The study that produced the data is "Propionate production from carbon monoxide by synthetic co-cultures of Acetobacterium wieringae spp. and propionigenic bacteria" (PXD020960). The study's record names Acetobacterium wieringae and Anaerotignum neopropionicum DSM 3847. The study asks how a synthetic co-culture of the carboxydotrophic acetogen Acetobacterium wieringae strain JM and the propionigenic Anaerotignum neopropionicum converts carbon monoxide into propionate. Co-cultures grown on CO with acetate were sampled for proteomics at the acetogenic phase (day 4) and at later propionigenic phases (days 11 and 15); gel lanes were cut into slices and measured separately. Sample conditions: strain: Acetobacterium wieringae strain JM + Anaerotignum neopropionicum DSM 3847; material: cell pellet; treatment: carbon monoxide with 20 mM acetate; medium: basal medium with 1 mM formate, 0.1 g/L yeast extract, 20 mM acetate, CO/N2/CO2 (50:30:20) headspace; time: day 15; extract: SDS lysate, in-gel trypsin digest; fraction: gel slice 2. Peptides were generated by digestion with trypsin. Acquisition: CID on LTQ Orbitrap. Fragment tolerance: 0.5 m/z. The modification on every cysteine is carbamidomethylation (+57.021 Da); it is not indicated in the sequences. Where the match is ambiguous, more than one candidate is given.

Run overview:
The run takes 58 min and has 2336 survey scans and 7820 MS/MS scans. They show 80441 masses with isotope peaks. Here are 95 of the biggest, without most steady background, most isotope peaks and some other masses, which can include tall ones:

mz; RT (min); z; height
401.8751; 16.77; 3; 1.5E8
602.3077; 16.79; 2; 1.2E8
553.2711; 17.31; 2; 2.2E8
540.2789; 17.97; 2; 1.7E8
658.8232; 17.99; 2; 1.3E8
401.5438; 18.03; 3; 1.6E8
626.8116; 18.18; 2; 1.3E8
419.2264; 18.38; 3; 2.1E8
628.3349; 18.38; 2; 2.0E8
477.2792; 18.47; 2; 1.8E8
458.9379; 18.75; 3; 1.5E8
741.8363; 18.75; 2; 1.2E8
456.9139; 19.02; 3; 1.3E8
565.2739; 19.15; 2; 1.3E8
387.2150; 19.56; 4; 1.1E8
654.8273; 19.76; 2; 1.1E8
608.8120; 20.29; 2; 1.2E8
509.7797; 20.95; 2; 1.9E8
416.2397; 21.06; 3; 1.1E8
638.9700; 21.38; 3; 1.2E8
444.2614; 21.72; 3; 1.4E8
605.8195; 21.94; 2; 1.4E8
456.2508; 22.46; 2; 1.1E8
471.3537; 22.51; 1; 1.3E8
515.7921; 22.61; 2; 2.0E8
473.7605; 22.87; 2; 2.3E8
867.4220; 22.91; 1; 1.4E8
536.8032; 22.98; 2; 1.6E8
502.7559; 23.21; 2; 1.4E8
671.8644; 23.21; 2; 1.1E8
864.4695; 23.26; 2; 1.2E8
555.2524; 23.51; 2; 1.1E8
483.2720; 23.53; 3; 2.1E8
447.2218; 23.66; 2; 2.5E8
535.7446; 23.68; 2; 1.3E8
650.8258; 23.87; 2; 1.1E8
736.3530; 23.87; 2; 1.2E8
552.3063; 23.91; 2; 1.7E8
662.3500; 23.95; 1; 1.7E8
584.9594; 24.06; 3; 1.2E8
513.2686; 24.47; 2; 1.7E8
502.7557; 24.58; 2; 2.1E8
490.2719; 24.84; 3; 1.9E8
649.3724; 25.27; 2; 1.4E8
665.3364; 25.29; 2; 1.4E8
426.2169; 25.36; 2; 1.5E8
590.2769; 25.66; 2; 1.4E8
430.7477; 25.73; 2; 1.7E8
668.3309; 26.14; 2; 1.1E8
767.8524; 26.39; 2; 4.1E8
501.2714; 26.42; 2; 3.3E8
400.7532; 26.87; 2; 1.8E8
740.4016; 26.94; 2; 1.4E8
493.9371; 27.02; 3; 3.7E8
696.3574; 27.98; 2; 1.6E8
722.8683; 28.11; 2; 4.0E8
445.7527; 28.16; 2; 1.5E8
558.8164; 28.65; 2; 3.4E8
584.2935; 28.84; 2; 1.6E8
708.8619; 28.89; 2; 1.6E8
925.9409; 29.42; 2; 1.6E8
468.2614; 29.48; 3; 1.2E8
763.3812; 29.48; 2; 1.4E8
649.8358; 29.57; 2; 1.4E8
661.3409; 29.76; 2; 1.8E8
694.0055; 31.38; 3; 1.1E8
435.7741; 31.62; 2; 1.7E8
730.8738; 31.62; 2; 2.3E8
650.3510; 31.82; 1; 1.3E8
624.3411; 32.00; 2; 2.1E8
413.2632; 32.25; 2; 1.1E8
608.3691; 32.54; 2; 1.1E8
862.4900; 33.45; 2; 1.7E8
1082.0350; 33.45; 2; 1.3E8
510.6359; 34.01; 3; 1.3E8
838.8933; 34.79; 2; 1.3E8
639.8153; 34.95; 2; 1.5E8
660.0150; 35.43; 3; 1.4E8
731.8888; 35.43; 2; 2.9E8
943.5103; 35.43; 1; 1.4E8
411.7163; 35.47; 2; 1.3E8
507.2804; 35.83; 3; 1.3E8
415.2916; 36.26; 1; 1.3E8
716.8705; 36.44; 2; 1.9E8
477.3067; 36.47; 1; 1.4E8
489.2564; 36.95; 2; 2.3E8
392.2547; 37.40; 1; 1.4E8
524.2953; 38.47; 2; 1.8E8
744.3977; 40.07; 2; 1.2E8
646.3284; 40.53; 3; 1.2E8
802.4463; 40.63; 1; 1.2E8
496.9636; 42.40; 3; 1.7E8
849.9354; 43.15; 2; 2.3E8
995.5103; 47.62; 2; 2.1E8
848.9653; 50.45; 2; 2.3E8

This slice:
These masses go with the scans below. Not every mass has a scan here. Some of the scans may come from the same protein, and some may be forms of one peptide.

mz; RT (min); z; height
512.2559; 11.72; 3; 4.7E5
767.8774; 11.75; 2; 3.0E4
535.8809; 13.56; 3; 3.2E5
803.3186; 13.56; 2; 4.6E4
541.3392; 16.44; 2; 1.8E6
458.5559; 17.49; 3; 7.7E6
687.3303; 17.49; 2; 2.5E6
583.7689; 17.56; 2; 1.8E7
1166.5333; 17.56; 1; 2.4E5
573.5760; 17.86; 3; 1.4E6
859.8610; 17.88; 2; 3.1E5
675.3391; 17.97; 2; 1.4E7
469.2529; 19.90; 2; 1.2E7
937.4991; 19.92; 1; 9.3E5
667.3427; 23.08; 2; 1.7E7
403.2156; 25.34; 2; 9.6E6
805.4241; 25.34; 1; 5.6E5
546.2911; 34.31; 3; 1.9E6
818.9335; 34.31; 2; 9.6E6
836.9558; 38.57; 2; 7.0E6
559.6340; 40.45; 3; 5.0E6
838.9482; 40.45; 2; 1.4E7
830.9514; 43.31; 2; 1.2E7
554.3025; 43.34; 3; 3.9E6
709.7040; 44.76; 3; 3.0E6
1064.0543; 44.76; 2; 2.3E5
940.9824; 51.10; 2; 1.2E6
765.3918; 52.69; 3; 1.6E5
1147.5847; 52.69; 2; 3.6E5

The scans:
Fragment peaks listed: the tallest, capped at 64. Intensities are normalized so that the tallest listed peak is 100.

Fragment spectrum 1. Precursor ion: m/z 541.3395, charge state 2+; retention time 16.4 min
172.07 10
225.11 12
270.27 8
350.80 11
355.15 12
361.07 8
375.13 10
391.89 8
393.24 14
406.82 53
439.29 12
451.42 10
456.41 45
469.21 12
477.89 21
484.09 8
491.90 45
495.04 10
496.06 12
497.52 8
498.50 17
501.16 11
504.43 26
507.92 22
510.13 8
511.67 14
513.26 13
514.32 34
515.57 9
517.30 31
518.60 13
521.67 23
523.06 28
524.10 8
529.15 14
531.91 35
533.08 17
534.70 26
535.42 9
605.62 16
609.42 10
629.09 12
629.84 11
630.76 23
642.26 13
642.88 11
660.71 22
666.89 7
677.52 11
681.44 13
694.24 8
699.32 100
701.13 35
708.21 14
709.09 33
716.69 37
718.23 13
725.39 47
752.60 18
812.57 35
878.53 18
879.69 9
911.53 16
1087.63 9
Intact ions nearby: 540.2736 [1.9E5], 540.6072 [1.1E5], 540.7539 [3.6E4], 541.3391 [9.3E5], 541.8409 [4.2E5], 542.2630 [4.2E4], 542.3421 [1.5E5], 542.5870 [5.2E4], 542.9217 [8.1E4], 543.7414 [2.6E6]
Peak assignments: 514.32 (y5); 642.26 (y6 +K); 699.32 (y7 +G); 812.57 (y8 +I); 406.82 (y8 2+); 911.53 (y9 +V); 456.41 (y9 2+); 491.90 (y10 2+ +A); 270.27 (b3 +VAV); 878.53 (b9); 531.91 (parent-H2O 2+); 879.69 (b9 13C)
Top candidate: VAVIGKPNVGK
Estimated confidence: 99%
Not ruled out: none in contention

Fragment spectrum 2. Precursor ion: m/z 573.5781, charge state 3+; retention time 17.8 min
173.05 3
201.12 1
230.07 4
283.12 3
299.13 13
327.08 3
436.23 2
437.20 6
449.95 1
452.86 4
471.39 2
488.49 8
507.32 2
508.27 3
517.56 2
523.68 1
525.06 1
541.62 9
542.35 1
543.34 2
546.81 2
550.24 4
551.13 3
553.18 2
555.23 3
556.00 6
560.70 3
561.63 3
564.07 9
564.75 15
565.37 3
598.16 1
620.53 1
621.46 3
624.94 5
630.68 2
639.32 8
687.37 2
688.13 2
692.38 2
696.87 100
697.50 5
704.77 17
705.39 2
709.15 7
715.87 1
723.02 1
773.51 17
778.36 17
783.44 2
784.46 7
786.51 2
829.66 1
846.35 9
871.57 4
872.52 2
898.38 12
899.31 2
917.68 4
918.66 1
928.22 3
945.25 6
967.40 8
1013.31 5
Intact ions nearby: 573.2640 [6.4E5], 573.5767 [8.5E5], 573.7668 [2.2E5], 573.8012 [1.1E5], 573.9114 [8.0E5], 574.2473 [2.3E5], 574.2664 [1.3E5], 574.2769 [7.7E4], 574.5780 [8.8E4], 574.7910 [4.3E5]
Peak assignments: 452.86 (y7 2+); 639.32 (y10 2+ +EDE); 696.87 (y11 2+ +D); 778.36 (y12 2+ +Y); 327.08 (b2 +YY); 553.18 (b4-H2O); 1013.31 (b8-H2O); 564.75 (b9-H2O 2+); 299.13 (a2)
Top candidate: YYDEDESEDERLR
Estimated confidence: 99%
Not ruled out: none in contention

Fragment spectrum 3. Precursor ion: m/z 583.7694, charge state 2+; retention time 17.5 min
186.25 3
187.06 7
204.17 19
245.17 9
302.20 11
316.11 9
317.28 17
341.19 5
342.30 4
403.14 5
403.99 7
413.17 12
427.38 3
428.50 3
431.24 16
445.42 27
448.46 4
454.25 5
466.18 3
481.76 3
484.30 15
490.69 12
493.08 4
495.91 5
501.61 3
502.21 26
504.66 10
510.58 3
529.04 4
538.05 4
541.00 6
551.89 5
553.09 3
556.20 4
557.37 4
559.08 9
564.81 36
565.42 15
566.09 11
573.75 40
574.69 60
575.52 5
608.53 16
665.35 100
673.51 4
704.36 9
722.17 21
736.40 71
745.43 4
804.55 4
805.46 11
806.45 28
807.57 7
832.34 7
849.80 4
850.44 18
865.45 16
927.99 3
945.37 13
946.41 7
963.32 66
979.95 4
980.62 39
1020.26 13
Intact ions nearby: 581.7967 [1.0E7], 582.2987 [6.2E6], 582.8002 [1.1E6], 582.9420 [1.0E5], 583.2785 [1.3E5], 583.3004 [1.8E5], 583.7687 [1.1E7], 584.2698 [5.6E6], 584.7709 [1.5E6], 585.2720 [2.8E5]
Peak assignments: 204.17 (y2 +GK); 317.28 (y3 +I); 445.42 (y4 +Q); 608.53 (y5 +Y); 665.35 (y6 +G); 736.40 (y7 +A); 865.45 (y8 +E); 980.62 (y9 +D); 490.69 (y9 2+); 302.20 (b3 +GED); 431.24 (b4 +E); 502.21 (b5 +A); 559.08 (b6 +G); 722.17 (b7 +Y); 850.44 (b8 +Q); 963.32 (b9 +I); 1020.26 (b10 +G); 186.25 (y2-H2O); 427.38 (y4-H2O); 413.17 (b4-H2O); 484.30 (b5-H2O); 704.36 (b7-H2O); 832.34 (b8-H2O); 945.37 (b9-H2O); 403.14 (a4); 574.69 (parent-H2O 2+)
Top candidate: GEDEAGYQIGK
Estimated confidence: 99%
Not ruled out: none in contention

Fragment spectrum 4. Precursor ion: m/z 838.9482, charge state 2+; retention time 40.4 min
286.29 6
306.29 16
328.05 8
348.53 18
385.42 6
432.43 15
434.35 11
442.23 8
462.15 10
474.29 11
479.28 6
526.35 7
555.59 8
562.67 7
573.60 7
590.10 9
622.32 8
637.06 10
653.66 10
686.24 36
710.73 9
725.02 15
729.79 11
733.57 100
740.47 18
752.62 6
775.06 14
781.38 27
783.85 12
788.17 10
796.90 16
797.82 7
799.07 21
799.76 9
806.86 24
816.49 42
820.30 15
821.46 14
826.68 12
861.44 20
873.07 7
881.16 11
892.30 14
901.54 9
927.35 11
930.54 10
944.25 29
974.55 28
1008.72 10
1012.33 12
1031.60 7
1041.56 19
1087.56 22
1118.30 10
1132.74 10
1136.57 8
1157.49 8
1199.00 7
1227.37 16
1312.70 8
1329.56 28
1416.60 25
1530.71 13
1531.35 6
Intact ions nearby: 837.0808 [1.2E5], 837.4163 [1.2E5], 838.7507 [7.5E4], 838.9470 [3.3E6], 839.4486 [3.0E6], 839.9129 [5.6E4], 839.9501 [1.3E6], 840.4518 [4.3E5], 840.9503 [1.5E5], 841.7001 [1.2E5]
Peak assignments: 432.43 (y4); 733.57 (y7 +STI); 861.44 (y8 +Q); 974.55 (y9 +L); 1087.56 (y10 +I); 1329.56 (y12 +NQ); 1416.60 (y13 +S); 462.15 (b4); 590.10 (b5 +Q); 816.49 (b7 +IL); 1031.60 (b9 +QS); 1132.74 (b10 +T); 1530.71 (b14); 1312.70 (y12-NH3); 686.24 (b6-NH3); 927.35 (b8-NH3)
Top candidate: M(ox)ISNQILQSTIDGLK
Estimated confidence: 99%
Not ruled out: none in contention

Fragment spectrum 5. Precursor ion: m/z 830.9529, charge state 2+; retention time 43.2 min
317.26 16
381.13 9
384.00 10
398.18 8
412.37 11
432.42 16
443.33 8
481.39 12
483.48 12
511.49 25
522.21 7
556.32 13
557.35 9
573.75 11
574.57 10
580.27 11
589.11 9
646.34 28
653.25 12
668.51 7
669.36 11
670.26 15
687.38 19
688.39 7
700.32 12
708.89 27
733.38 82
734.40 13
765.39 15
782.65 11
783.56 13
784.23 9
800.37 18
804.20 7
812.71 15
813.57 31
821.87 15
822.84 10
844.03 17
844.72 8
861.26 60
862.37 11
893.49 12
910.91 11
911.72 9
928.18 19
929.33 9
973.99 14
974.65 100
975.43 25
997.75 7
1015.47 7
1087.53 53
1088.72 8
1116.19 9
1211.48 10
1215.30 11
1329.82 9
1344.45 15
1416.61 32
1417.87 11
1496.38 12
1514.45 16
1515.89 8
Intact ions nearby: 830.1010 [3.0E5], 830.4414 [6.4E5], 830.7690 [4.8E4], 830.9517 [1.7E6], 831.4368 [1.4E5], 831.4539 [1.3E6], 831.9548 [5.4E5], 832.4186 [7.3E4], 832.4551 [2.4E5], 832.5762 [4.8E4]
Against scan 4, this peptide measures about 15.99 Da lighter. The peaks in common include scan 4's y4, y7, y8, y9, y10, y12 and y13. Shifted by that mass: that scan's b7 to 800.37, b9 to 1015.47.
Peak assignments: 317.26 (y3 +GLK); 432.42 (y4 +D); 646.34 (y6 +TI); 733.38 (y7 +S); 861.26 (y8 +Q); 974.65 (y9 +L); 1087.53 (y10 +I); 1329.82 (y12 +NQ); 1416.61 (y13 +S); 708.89 (y13 2+); 765.39 (y14 2+ +I); 687.38 (b6); 800.37 (b7 +L); 1015.47 (b9 +QS); 1344.45 (b12 +TID); 556.32 (b5-H2O); 669.36 (b6-H2O); 670.26 (b6-NH3); 1211.48 (b11-H2O); 821.87 (parent-H2O 2+); 688.39 (b6 13C); 734.40 (y7 13C); 862.37 (y8 13C); 1088.72 (y10 13C)
Top candidate: MISNQILQSTIDGLK
Estimated confidence: 99%
Not ruled out: none in contention

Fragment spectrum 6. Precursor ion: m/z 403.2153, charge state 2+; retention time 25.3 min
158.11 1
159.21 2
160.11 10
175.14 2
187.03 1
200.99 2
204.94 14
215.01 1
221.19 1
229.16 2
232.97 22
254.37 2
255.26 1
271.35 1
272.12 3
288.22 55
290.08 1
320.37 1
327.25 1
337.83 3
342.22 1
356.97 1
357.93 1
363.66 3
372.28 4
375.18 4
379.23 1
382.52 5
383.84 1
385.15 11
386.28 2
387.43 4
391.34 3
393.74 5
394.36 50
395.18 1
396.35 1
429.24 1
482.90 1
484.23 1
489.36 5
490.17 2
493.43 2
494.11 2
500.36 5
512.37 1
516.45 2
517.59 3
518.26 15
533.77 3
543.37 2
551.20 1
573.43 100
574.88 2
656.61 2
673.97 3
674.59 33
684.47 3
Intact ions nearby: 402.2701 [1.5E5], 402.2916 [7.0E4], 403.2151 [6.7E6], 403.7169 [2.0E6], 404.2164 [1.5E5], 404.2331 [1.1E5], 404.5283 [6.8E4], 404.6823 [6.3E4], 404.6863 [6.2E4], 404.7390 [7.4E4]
Peak assignments: 175.14 (y1 +R); 288.22 (y2 +L); 516.45 (y4 +LD); 573.43 (y5 +G); 674.59 (y6 +T); 337.83 (y6 2+); 232.97 (b2 +MT); 518.26 (b5 +GLD); 272.12 (b3-H2O); 500.36 (b5-H2O); 204.94 (a2); 375.18 (a4); 385.15 (b4-H2O or y3-H2O); 394.36 (parent-H2O 2+)
Top candidate: MTGLDLR
Estimated confidence: 85%
Not ruled out: another sequence or form 15%

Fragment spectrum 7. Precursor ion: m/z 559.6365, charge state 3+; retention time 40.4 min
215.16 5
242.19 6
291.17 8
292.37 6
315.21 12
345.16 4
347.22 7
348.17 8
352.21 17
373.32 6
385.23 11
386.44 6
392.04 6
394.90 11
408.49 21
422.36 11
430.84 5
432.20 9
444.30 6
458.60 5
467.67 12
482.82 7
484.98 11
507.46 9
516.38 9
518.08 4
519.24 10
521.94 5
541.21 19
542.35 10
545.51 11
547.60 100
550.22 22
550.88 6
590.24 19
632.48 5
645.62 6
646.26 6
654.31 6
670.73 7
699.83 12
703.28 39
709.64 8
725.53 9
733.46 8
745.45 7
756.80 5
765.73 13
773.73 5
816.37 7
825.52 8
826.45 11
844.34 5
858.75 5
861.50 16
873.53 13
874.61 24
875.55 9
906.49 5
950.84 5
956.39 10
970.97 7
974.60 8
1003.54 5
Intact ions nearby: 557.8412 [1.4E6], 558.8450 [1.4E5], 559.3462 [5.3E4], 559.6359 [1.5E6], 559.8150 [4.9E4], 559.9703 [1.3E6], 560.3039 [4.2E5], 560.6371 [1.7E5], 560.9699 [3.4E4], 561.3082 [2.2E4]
Same neutral mass as scan 4, at another charge and at about the same time. Shared peaks include that scan's b5, b7, y4, y7, y8 and y9.
Peak assignments: 432.20 (y4); 545.51 (y5 +I); 646.26 (y6 +T); 733.46 (y7 +S); 861.50 (y8 +Q); 974.60 (y9 +L); 348.17 (b3 +M(ox)IS); 590.24 (b5 +NQ); 703.28 (b6 +I); 816.37 (b7 +L); 516.38 (b9 2+ +QS); 242.19 (y2-H2O); 422.36 (y8-H2O 2+); 507.46 (b9-H2O 2+); 765.73 (y14 2+ or b14 2+)
Top candidate: M(ox)ISNQILQSTIDGLK
Estimated confidence: 99%
Not ruled out: none in contention

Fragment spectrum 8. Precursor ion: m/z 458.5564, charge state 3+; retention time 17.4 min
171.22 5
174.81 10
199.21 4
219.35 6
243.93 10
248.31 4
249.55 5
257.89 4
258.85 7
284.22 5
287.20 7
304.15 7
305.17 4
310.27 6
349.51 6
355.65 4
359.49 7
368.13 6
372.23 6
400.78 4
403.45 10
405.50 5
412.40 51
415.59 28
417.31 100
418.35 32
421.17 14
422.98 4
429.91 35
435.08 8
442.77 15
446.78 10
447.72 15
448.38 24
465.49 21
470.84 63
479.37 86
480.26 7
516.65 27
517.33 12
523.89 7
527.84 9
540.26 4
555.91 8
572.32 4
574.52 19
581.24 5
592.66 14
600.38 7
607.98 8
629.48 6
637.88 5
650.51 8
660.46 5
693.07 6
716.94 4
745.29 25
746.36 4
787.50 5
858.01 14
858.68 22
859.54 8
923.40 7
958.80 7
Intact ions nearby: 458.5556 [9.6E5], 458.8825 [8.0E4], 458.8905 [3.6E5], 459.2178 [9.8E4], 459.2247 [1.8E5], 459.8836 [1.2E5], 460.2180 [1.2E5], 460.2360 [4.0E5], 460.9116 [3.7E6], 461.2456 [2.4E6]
Peak assignments: 417.31 (y4); 629.48 (y6 +LV); 372.23 (y7 2+ +N); 400.78 (y8 2+ +G); 310.27 (b3 +DGH); 574.52 (b5 +YT); 745.29 (b7 +GN); 858.68 (b8 +L); 429.91 (b8 2+); 479.37 (b9 2+ +V); 600.38 (b12 2+ +NGA); 421.17 (b8-H2O 2+ or b8-NH3 2+); 418.35 (y4 13C); 746.36 (b7 13C); 859.54 (b8 13C)
Top candidate: DGHYTGNLVNGAR
Estimated confidence: 99%
Not ruled out: none in contention

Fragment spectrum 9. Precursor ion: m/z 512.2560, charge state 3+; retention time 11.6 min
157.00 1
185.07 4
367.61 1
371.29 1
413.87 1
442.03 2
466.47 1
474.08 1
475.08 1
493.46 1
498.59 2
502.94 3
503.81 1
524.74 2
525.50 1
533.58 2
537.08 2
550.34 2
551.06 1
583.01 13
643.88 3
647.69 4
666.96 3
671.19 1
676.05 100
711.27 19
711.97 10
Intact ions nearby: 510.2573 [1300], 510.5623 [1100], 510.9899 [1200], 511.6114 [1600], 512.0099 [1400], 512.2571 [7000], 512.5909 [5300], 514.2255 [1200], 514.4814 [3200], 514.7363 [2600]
Peak assignments: 533.58 (y9 2+); 583.01 (y10 2+ +V); 647.69 (y11 2+ +E); 676.05 (y12 2+ +G); 711.27 (y13 2+ +A); 185.07 (b2 +IA); 666.96 (y12-H2O 2+)
Top candidate: IAGEVQM(ox)GKETAER
Estimated confidence: 90%
Not ruled out: none in contention

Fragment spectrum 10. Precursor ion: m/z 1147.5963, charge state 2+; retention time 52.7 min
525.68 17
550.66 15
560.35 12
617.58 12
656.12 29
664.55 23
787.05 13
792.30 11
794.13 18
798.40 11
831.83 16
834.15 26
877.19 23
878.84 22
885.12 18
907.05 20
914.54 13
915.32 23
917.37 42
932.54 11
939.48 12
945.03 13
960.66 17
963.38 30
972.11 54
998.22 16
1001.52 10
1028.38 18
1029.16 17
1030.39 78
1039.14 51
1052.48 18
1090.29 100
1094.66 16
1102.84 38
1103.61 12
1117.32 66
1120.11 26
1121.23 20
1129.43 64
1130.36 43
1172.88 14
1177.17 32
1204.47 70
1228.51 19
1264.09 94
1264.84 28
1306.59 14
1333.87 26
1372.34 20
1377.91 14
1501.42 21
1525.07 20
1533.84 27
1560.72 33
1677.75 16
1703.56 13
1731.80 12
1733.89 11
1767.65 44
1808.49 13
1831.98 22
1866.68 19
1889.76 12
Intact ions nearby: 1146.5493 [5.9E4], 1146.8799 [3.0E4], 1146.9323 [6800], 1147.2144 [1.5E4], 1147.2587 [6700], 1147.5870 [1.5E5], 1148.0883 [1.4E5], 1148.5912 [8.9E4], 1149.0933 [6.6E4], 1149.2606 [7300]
Peak assignments: 1090.29 (y10); 1177.17 (y11 +S); 1767.65 (y16); 1866.68 (y17 +V); 656.12 (b6); 917.37 (b8 +NF); 1030.39 (b9 +I); 1117.32 (b10 +S); 1204.47 (b11 +S); 1372.34 (b13 +PA); 1501.42 (b14 +E)
Top candidate: QIDAVENFISSPAESQLILGY
Estimated confidence: 90%
Not ruled out: none in contention

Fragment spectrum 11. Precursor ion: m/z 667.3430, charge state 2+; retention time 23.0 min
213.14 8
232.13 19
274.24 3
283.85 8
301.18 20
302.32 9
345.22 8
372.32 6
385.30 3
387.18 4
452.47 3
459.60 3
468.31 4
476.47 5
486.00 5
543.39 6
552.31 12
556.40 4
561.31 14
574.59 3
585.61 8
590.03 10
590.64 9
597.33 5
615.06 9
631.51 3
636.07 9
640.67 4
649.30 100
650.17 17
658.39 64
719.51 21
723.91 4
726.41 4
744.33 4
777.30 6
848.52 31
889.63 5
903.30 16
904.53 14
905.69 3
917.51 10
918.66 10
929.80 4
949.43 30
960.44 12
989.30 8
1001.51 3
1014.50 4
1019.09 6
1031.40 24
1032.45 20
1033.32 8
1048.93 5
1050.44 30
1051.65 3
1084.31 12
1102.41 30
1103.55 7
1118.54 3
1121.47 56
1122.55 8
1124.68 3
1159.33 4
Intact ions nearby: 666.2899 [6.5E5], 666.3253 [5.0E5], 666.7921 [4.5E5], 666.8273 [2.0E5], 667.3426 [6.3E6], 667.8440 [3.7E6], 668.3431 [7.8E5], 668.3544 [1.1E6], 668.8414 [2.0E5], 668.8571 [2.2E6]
Peak assignments: 232.13 (y2 +GR); 345.22 (y3 +I); 590.03 (y5 +NM); 719.51 (y6 +E); 848.52 (y7 +E); 949.43 (y8 +T); 1050.44 (y9 +T); 1121.47 (y10 +A); 561.31 (y10 2+); 213.14 (b2 +VI); 385.30 (b4 +AT); 615.06 (b6 +TE); 744.33 (b7 +E); 989.30 (b9 +NM); 1102.41 (b10 +I); 552.31 (y10-H2O 2+); 468.31 (b5-H2O); 597.33 (b6-H2O); 726.41 (b7-H2O); 658.39 (parent-H2O 2+); 1122.55 (y10 13C)
Top candidate: VIATTEENMIGR
Estimated confidence: 99%
Not ruled out: none in contention

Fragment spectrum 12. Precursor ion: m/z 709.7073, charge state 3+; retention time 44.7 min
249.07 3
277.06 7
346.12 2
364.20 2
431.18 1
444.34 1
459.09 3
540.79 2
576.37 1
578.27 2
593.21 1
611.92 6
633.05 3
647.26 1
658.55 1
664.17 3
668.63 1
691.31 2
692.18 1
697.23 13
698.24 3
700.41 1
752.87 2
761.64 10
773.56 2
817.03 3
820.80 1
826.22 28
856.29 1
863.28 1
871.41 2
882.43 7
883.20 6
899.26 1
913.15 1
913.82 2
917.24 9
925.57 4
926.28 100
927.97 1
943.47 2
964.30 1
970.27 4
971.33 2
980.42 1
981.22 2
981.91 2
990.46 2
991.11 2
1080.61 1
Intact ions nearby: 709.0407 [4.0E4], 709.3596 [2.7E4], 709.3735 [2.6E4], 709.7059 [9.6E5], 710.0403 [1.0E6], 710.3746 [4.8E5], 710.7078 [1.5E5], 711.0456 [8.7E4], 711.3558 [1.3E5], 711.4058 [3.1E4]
Peak assignments: 943.47 (y9); 540.79 (y10 2+ +H); 633.05 (y12 2+ +LA); 697.23 (y14 2+ +GA); 761.64 (y15 2+ +E); 826.22 (y16 2+ +E); 882.43 (y17 2+ +I); 926.28 (y18 2+ +S); 990.46 (y19 2+ +E); 277.06 (b2 +FE); 364.20 (b3 +S); 817.03 (y16-H2O 2+); 917.24 (y18-H2O 2+); 249.07 (a2)
Top candidate: FESIEEGALAHGIDVDALIK
Estimated confidence: 99%
Not ruled out: none in contention

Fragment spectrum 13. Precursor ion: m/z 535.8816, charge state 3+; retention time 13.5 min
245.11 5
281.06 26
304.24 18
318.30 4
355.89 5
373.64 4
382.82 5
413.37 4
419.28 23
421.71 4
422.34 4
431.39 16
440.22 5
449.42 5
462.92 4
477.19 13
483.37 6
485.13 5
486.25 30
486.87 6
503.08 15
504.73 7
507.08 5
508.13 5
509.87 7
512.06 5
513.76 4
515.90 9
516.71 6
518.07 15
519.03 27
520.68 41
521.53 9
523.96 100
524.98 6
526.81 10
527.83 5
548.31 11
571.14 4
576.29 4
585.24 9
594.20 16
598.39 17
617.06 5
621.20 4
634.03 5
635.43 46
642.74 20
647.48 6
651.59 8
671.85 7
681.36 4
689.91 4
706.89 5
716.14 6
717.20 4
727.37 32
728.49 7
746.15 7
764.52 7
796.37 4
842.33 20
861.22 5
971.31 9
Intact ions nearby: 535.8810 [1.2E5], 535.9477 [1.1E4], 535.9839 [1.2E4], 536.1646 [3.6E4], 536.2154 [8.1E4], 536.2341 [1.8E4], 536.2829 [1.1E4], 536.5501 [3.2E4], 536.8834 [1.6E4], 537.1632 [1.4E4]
Peak assignments: 304.24 (y2 +ER); 419.28 (y3 +D); 548.31 (y4 +E); 635.43 (y5 +S); 764.52 (y6 +E); 382.82 (y6 2+); 440.22 (y7 2+ +D); 504.73 (y8 2+ +E); 483.37 (b3 +RYY); 598.39 (b4 +D); 727.37 (b5 +E); 842.33 (b6 +D); 421.71 (b6 2+); 971.31 (b7 +E); 486.25 (b7 2+); 594.20 (b9 2+ +SE); 431.39 (y7-H2O 2+); 477.19 (b7-H2O 2+); 520.68 (b8-H2O 2+); 585.24 (b9-H2O 2+); 642.74 (b10-H2O 2+); 728.49 (b5 13C)
Top candidate: RYYDEDESEDER
Estimated confidence: 99%
Not ruled out: none in contention

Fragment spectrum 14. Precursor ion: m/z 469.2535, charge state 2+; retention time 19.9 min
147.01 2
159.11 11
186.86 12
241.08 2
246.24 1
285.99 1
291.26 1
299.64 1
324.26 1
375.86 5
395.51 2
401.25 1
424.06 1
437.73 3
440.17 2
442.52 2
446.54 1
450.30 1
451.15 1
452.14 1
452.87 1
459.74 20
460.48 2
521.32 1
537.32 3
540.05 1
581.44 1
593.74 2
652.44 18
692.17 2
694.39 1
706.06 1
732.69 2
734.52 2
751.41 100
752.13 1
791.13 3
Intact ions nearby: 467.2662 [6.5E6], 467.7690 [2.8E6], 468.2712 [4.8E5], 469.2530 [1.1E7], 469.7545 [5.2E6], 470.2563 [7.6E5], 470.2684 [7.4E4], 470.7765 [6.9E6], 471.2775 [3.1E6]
Peak assignments: 241.08 (y4 2+); 537.32 (y5 +G); 652.44 (y6 +D); 751.41 (y7 +V); 186.86 (b2 +SV); 692.17 (b7); 791.13 (b8 +V); 159.11 (a2)
Top candidate: SVVDGYAVK
Estimated confidence: 99%
Not ruled out: none in contention

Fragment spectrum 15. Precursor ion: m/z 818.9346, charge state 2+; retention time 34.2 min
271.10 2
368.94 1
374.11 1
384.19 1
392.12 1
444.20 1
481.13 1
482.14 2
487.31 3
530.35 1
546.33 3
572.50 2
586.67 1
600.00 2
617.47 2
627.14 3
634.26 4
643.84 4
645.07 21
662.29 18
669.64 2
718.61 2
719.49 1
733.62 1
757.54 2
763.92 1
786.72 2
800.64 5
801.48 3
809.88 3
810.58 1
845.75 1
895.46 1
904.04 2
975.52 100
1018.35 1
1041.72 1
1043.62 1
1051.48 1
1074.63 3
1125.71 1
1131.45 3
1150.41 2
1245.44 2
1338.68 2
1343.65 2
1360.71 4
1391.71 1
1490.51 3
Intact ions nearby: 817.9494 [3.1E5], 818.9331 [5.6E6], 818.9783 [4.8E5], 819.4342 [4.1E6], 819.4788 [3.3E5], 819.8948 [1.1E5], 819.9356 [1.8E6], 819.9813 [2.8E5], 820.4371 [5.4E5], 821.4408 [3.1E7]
Peak assignments: 487.31 (y4); 975.52 (y8); 1074.63 (y9 +V); 1360.71 (y12 +DNG); 662.29 (b6); 1051.48 (b9 +PEY); 546.33 (b5-NH3); 645.07 (b6-NH3); 634.26 (a6); 809.88 (parent-H2O 2+)
Top candidate: IYDNGVPEYVIQVK
Estimated confidence: 99%
Not ruled out: none in contention

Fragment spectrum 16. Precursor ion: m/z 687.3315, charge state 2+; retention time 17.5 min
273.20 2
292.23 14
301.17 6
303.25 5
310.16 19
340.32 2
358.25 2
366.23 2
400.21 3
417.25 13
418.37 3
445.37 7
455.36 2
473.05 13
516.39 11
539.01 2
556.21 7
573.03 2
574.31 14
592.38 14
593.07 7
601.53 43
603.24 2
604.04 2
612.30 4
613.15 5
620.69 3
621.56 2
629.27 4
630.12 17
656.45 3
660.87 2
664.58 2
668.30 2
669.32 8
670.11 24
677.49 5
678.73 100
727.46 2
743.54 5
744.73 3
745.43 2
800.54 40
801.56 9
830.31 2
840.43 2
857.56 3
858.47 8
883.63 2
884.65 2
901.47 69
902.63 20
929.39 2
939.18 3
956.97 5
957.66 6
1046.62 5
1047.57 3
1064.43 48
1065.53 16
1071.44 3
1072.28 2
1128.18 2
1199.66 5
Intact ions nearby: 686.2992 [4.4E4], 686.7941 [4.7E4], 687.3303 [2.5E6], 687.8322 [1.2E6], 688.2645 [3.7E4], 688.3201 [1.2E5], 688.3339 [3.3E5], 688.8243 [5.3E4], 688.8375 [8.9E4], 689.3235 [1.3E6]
Same neutral mass as scan 8, in a different charge state and at about the same time. The peaks in common include that scan's b3, b5, b7, b8 and y4.
Peak assignments: 303.25 (y3 +GAR); 417.25 (y4 +N); 516.39 (y5 +V); 743.54 (y7 +NL); 800.54 (y8 +G); 901.47 (y9 +T); 1064.43 (y10 +Y); 601.53 (y11 2+ +H); 630.12 (y12 2+ +G); 310.16 (b3 +DGH); 473.05 (b4 +Y); 574.31 (b5 +T); 745.43 (b7 +GN); 858.47 (b8 +L); 1071.44 (b10 +VN); 1199.66 (b12 +GA); 400.21 (y4-NH3); 883.63 (y9-H2O); 1046.62 (y10-H2O); 592.38 (y11-H2O 2+); 292.23 (b3-H2O); 556.21 (b5-H2O); 840.43 (b8-H2O); 445.37 (a4); 678.73 (parent-H2O 2+); 418.37 (y4 13C); 801.56 (y8 13C); 902.63 (y9 13C); 1065.53 (y10 13C); 1072.28 (b10 13C)
Top candidate: DGHYTGNLVNGAR
Estimated confidence: 99%
Not ruled out: none in contention

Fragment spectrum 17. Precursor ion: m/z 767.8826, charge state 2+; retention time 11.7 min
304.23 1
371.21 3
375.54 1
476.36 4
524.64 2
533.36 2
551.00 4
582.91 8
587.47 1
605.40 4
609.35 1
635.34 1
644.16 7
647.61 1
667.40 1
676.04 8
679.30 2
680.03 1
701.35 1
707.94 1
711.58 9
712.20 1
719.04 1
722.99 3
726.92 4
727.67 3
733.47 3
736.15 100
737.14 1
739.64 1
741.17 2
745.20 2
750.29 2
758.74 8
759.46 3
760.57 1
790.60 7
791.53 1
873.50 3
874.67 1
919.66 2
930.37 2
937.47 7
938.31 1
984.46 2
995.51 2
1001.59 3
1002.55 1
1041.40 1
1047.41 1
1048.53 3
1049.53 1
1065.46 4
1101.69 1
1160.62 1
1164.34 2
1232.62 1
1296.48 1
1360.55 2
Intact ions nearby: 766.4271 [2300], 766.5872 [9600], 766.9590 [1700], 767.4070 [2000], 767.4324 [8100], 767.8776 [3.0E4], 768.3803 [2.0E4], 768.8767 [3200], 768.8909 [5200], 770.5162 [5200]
Same neutral mass as scan 9, at another charge and at about the same time. The peaks in common include that scan's y10 2+, y12 2+ and y13 2+.
Peak assignments: 476.36 (y4); 605.40 (y5 +E); 733.47 (y6 +K); 790.60 (y7 +G); 937.47 (y8 +M(ox)); 1065.46 (y9 +Q); 582.91 (y10 2+ +V); 676.04 (y12 2+ +GE); 711.58 (y13 2+ +A); 371.21 (b4); 745.20 (b7 +VQM(ox)); 1048.53 (y9-NH3); 791.53 (y7 13C); 938.31 (y8 13C); 1049.53 (y9-NH3 13C)
Top candidate: IAGEVQM(ox)GKETAER
Estimated confidence: 99%
Not ruled out: none in contention

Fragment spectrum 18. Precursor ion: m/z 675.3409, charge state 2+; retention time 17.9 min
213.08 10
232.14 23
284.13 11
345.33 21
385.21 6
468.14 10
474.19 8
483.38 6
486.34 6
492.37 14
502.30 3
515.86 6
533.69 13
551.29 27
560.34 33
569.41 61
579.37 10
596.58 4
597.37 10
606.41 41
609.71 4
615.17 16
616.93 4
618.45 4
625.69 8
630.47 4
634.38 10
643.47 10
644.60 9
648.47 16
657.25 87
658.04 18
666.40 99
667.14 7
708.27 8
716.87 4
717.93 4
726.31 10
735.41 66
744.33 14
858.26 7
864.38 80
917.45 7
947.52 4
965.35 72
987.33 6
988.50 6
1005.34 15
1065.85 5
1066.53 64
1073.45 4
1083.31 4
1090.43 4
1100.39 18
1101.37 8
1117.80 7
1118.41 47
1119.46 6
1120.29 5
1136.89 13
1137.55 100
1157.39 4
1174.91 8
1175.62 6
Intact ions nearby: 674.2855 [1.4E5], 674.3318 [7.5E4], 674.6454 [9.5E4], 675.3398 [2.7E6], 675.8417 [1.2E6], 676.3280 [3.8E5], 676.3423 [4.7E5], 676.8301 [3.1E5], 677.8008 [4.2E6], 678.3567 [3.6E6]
Relative to scan 11, this peptide measures about 16.00 Da heavier. Shared peaks include scan 11's b2, b4, b6, b7, y2 and y3. Moved by the same mass: scan 11's b9 to 1005.34, b10 to 1118.41, y5 to 606.41, y6 to 735.41, y7 to 864.38.
Peak assignments: 232.14 (y2 +GR); 345.33 (y3 +I); 492.37 (y4 +M(ox)); 606.41 (y5 +N); 735.41 (y6 +E); 864.38 (y7 +E); 965.35 (y8 +T); 483.38 (y8 2+); 1066.53 (y9 +T); 533.69 (y9 2+); 1137.55 (y10 +A); 569.41 (y10 2+); 213.08 (b2 +VI); 284.13 (b3 +A); 385.21 (b4 +T); 486.34 (b5 +T); 615.17 (b6 +E); 744.33 (b7 +E); 858.26 (b8 +N); 1005.34 (b9 +M(ox)); 1118.41 (b10 +I); 1175.62 (b11 +G); 947.52 (y8-H2O); 468.14 (b5-H2O); 597.37 (b6-H2O); 726.31 (b7-H2O); 987.33 (b9-H2O); 988.50 (b9-NH3); 1100.39 (b10-H2O); 666.40 (parent-H2O 2+)
Top candidate: VIATTEENM(ox)IGR
Estimated confidence: 99%
Not ruled out: none in contention

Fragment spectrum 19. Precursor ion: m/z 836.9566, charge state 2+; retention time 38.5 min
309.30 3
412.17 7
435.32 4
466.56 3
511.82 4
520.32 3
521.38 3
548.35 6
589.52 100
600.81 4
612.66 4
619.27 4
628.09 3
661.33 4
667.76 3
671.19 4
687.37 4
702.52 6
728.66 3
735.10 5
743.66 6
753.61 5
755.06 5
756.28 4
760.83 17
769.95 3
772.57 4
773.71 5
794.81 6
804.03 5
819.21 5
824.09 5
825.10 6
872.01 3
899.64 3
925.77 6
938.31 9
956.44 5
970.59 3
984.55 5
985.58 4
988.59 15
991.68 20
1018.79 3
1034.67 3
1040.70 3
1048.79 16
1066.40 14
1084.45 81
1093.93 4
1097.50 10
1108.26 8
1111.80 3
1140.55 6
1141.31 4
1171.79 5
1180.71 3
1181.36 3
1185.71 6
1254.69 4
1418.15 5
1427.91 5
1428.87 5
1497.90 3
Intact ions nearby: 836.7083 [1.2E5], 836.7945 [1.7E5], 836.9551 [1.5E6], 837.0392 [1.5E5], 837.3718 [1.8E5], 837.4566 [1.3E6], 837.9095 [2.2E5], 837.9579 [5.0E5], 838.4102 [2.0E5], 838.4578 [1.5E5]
Peak assignments: 435.32 (y3 +FLR); 589.52 (y5 +PG); 702.52 (y6 +I); 773.71 (y7 +A); 988.59 (y9 +SQ); 772.57 (b8); 1084.45 (b11 +QAI); 970.59 (y9-H2O); 1066.40 (b11-H2O)
Top candidate: LTDVQGASQAIPGFLR
Estimated confidence: 90%
Not ruled out: none in contention

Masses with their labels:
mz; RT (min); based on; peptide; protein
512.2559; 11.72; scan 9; IAGEVQM(ox)GKETAER; Molybdopterin molybdenumtransferase (A0A5D0WVE9)
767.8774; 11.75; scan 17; IAGEVQM(ox)GKETAER; Molybdopterin molybdenumtransferase (A0A5D0WVE9)
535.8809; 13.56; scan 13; RYYDEDESEDER; der
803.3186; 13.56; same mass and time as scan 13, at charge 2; RYYDEDESEDER; der
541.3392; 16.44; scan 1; VAVIGKPNVGK; der
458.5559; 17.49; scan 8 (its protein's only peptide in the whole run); DGHYTGNLVNGAR; 3-aminobutyryl-CoA ammonia lyase (A0A136WGP9) (rests on one peptide)
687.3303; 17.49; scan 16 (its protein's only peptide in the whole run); DGHYTGNLVNGAR; 3-aminobutyryl-CoA ammonia lyase (A0A136WGP9) (rests on one peptide)
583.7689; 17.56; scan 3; GEDEAGYQIGK; cdaR
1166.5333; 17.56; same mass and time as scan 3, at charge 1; GEDEAGYQIGK; cdaR
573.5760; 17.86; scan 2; YYDEDESEDERLR; der
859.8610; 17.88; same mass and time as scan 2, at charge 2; YYDEDESEDERLR; der
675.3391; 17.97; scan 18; VIATTEENM(ox)IGR; cdaR
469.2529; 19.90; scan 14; SVVDGYAVK; Molybdopterin molybdenumtransferase (A0A5D0WVE9)
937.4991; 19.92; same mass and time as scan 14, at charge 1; SVVDGYAVK; Molybdopterin molybdenumtransferase (A0A5D0WVE9)
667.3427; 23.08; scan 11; VIATTEENMIGR; cdaR
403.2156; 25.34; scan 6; MTGLDLR; cdaR
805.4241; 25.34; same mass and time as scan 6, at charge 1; MTGLDLR; cdaR
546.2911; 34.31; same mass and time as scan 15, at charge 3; IYDNGVPEYVIQVK; cdaR
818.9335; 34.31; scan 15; IYDNGVPEYVIQVK; cdaR
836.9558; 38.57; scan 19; LTDVQGASQAIPGFLR; Molybdopterin molybdenumtransferase (A0A5D0WVE9)
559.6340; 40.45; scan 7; M(ox)ISNQILQSTIDGLK; cdaR
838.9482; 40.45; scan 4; M(ox)ISNQILQSTIDGLK; cdaR
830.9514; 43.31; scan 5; MISNQILQSTIDGLK; cdaR
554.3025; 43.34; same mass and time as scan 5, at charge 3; MISNQILQSTIDGLK; cdaR
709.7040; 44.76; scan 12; FESIEEGALAHGIDVDALIK; DUF1858 domain-containing protein (A0A1F2PET9)
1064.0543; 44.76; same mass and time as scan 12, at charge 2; FESIEEGALAHGIDVDALIK; DUF1858 domain-containing protein (A0A1F2PET9)
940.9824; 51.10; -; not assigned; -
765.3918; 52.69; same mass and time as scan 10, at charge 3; QIDAVENFISSPAESQLILGY; cdaR
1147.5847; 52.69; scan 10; QIDAVENFISSPAESQLILGY; cdaR

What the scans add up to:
- Scans 1, 2 and 13: 3 peptides of GTPase Der (der, A0A1F2PG72, Acetobacterium wieringae). These scans cover residues 166-190 of its 439 residues.
- Scans 3, 4, 5, 6, 7, 10, 11, 15 and 18: 6 peptides of Carbohydrate diacid regulator (cdaR, A0A136WBU8, Anaerotignum neopropionicum). These scans cover residues 1-15, 31-63, 68-92 and 331-337 of its 363 residues.
- Scans 9, 14, 17 and 19: 3 peptides of Molybdopterin molybdenumtransferase (FXB42_00235, A0A5D0WVE9, Acetobacterium wieringae). These scans cover residues 66-104 of its 417 residues.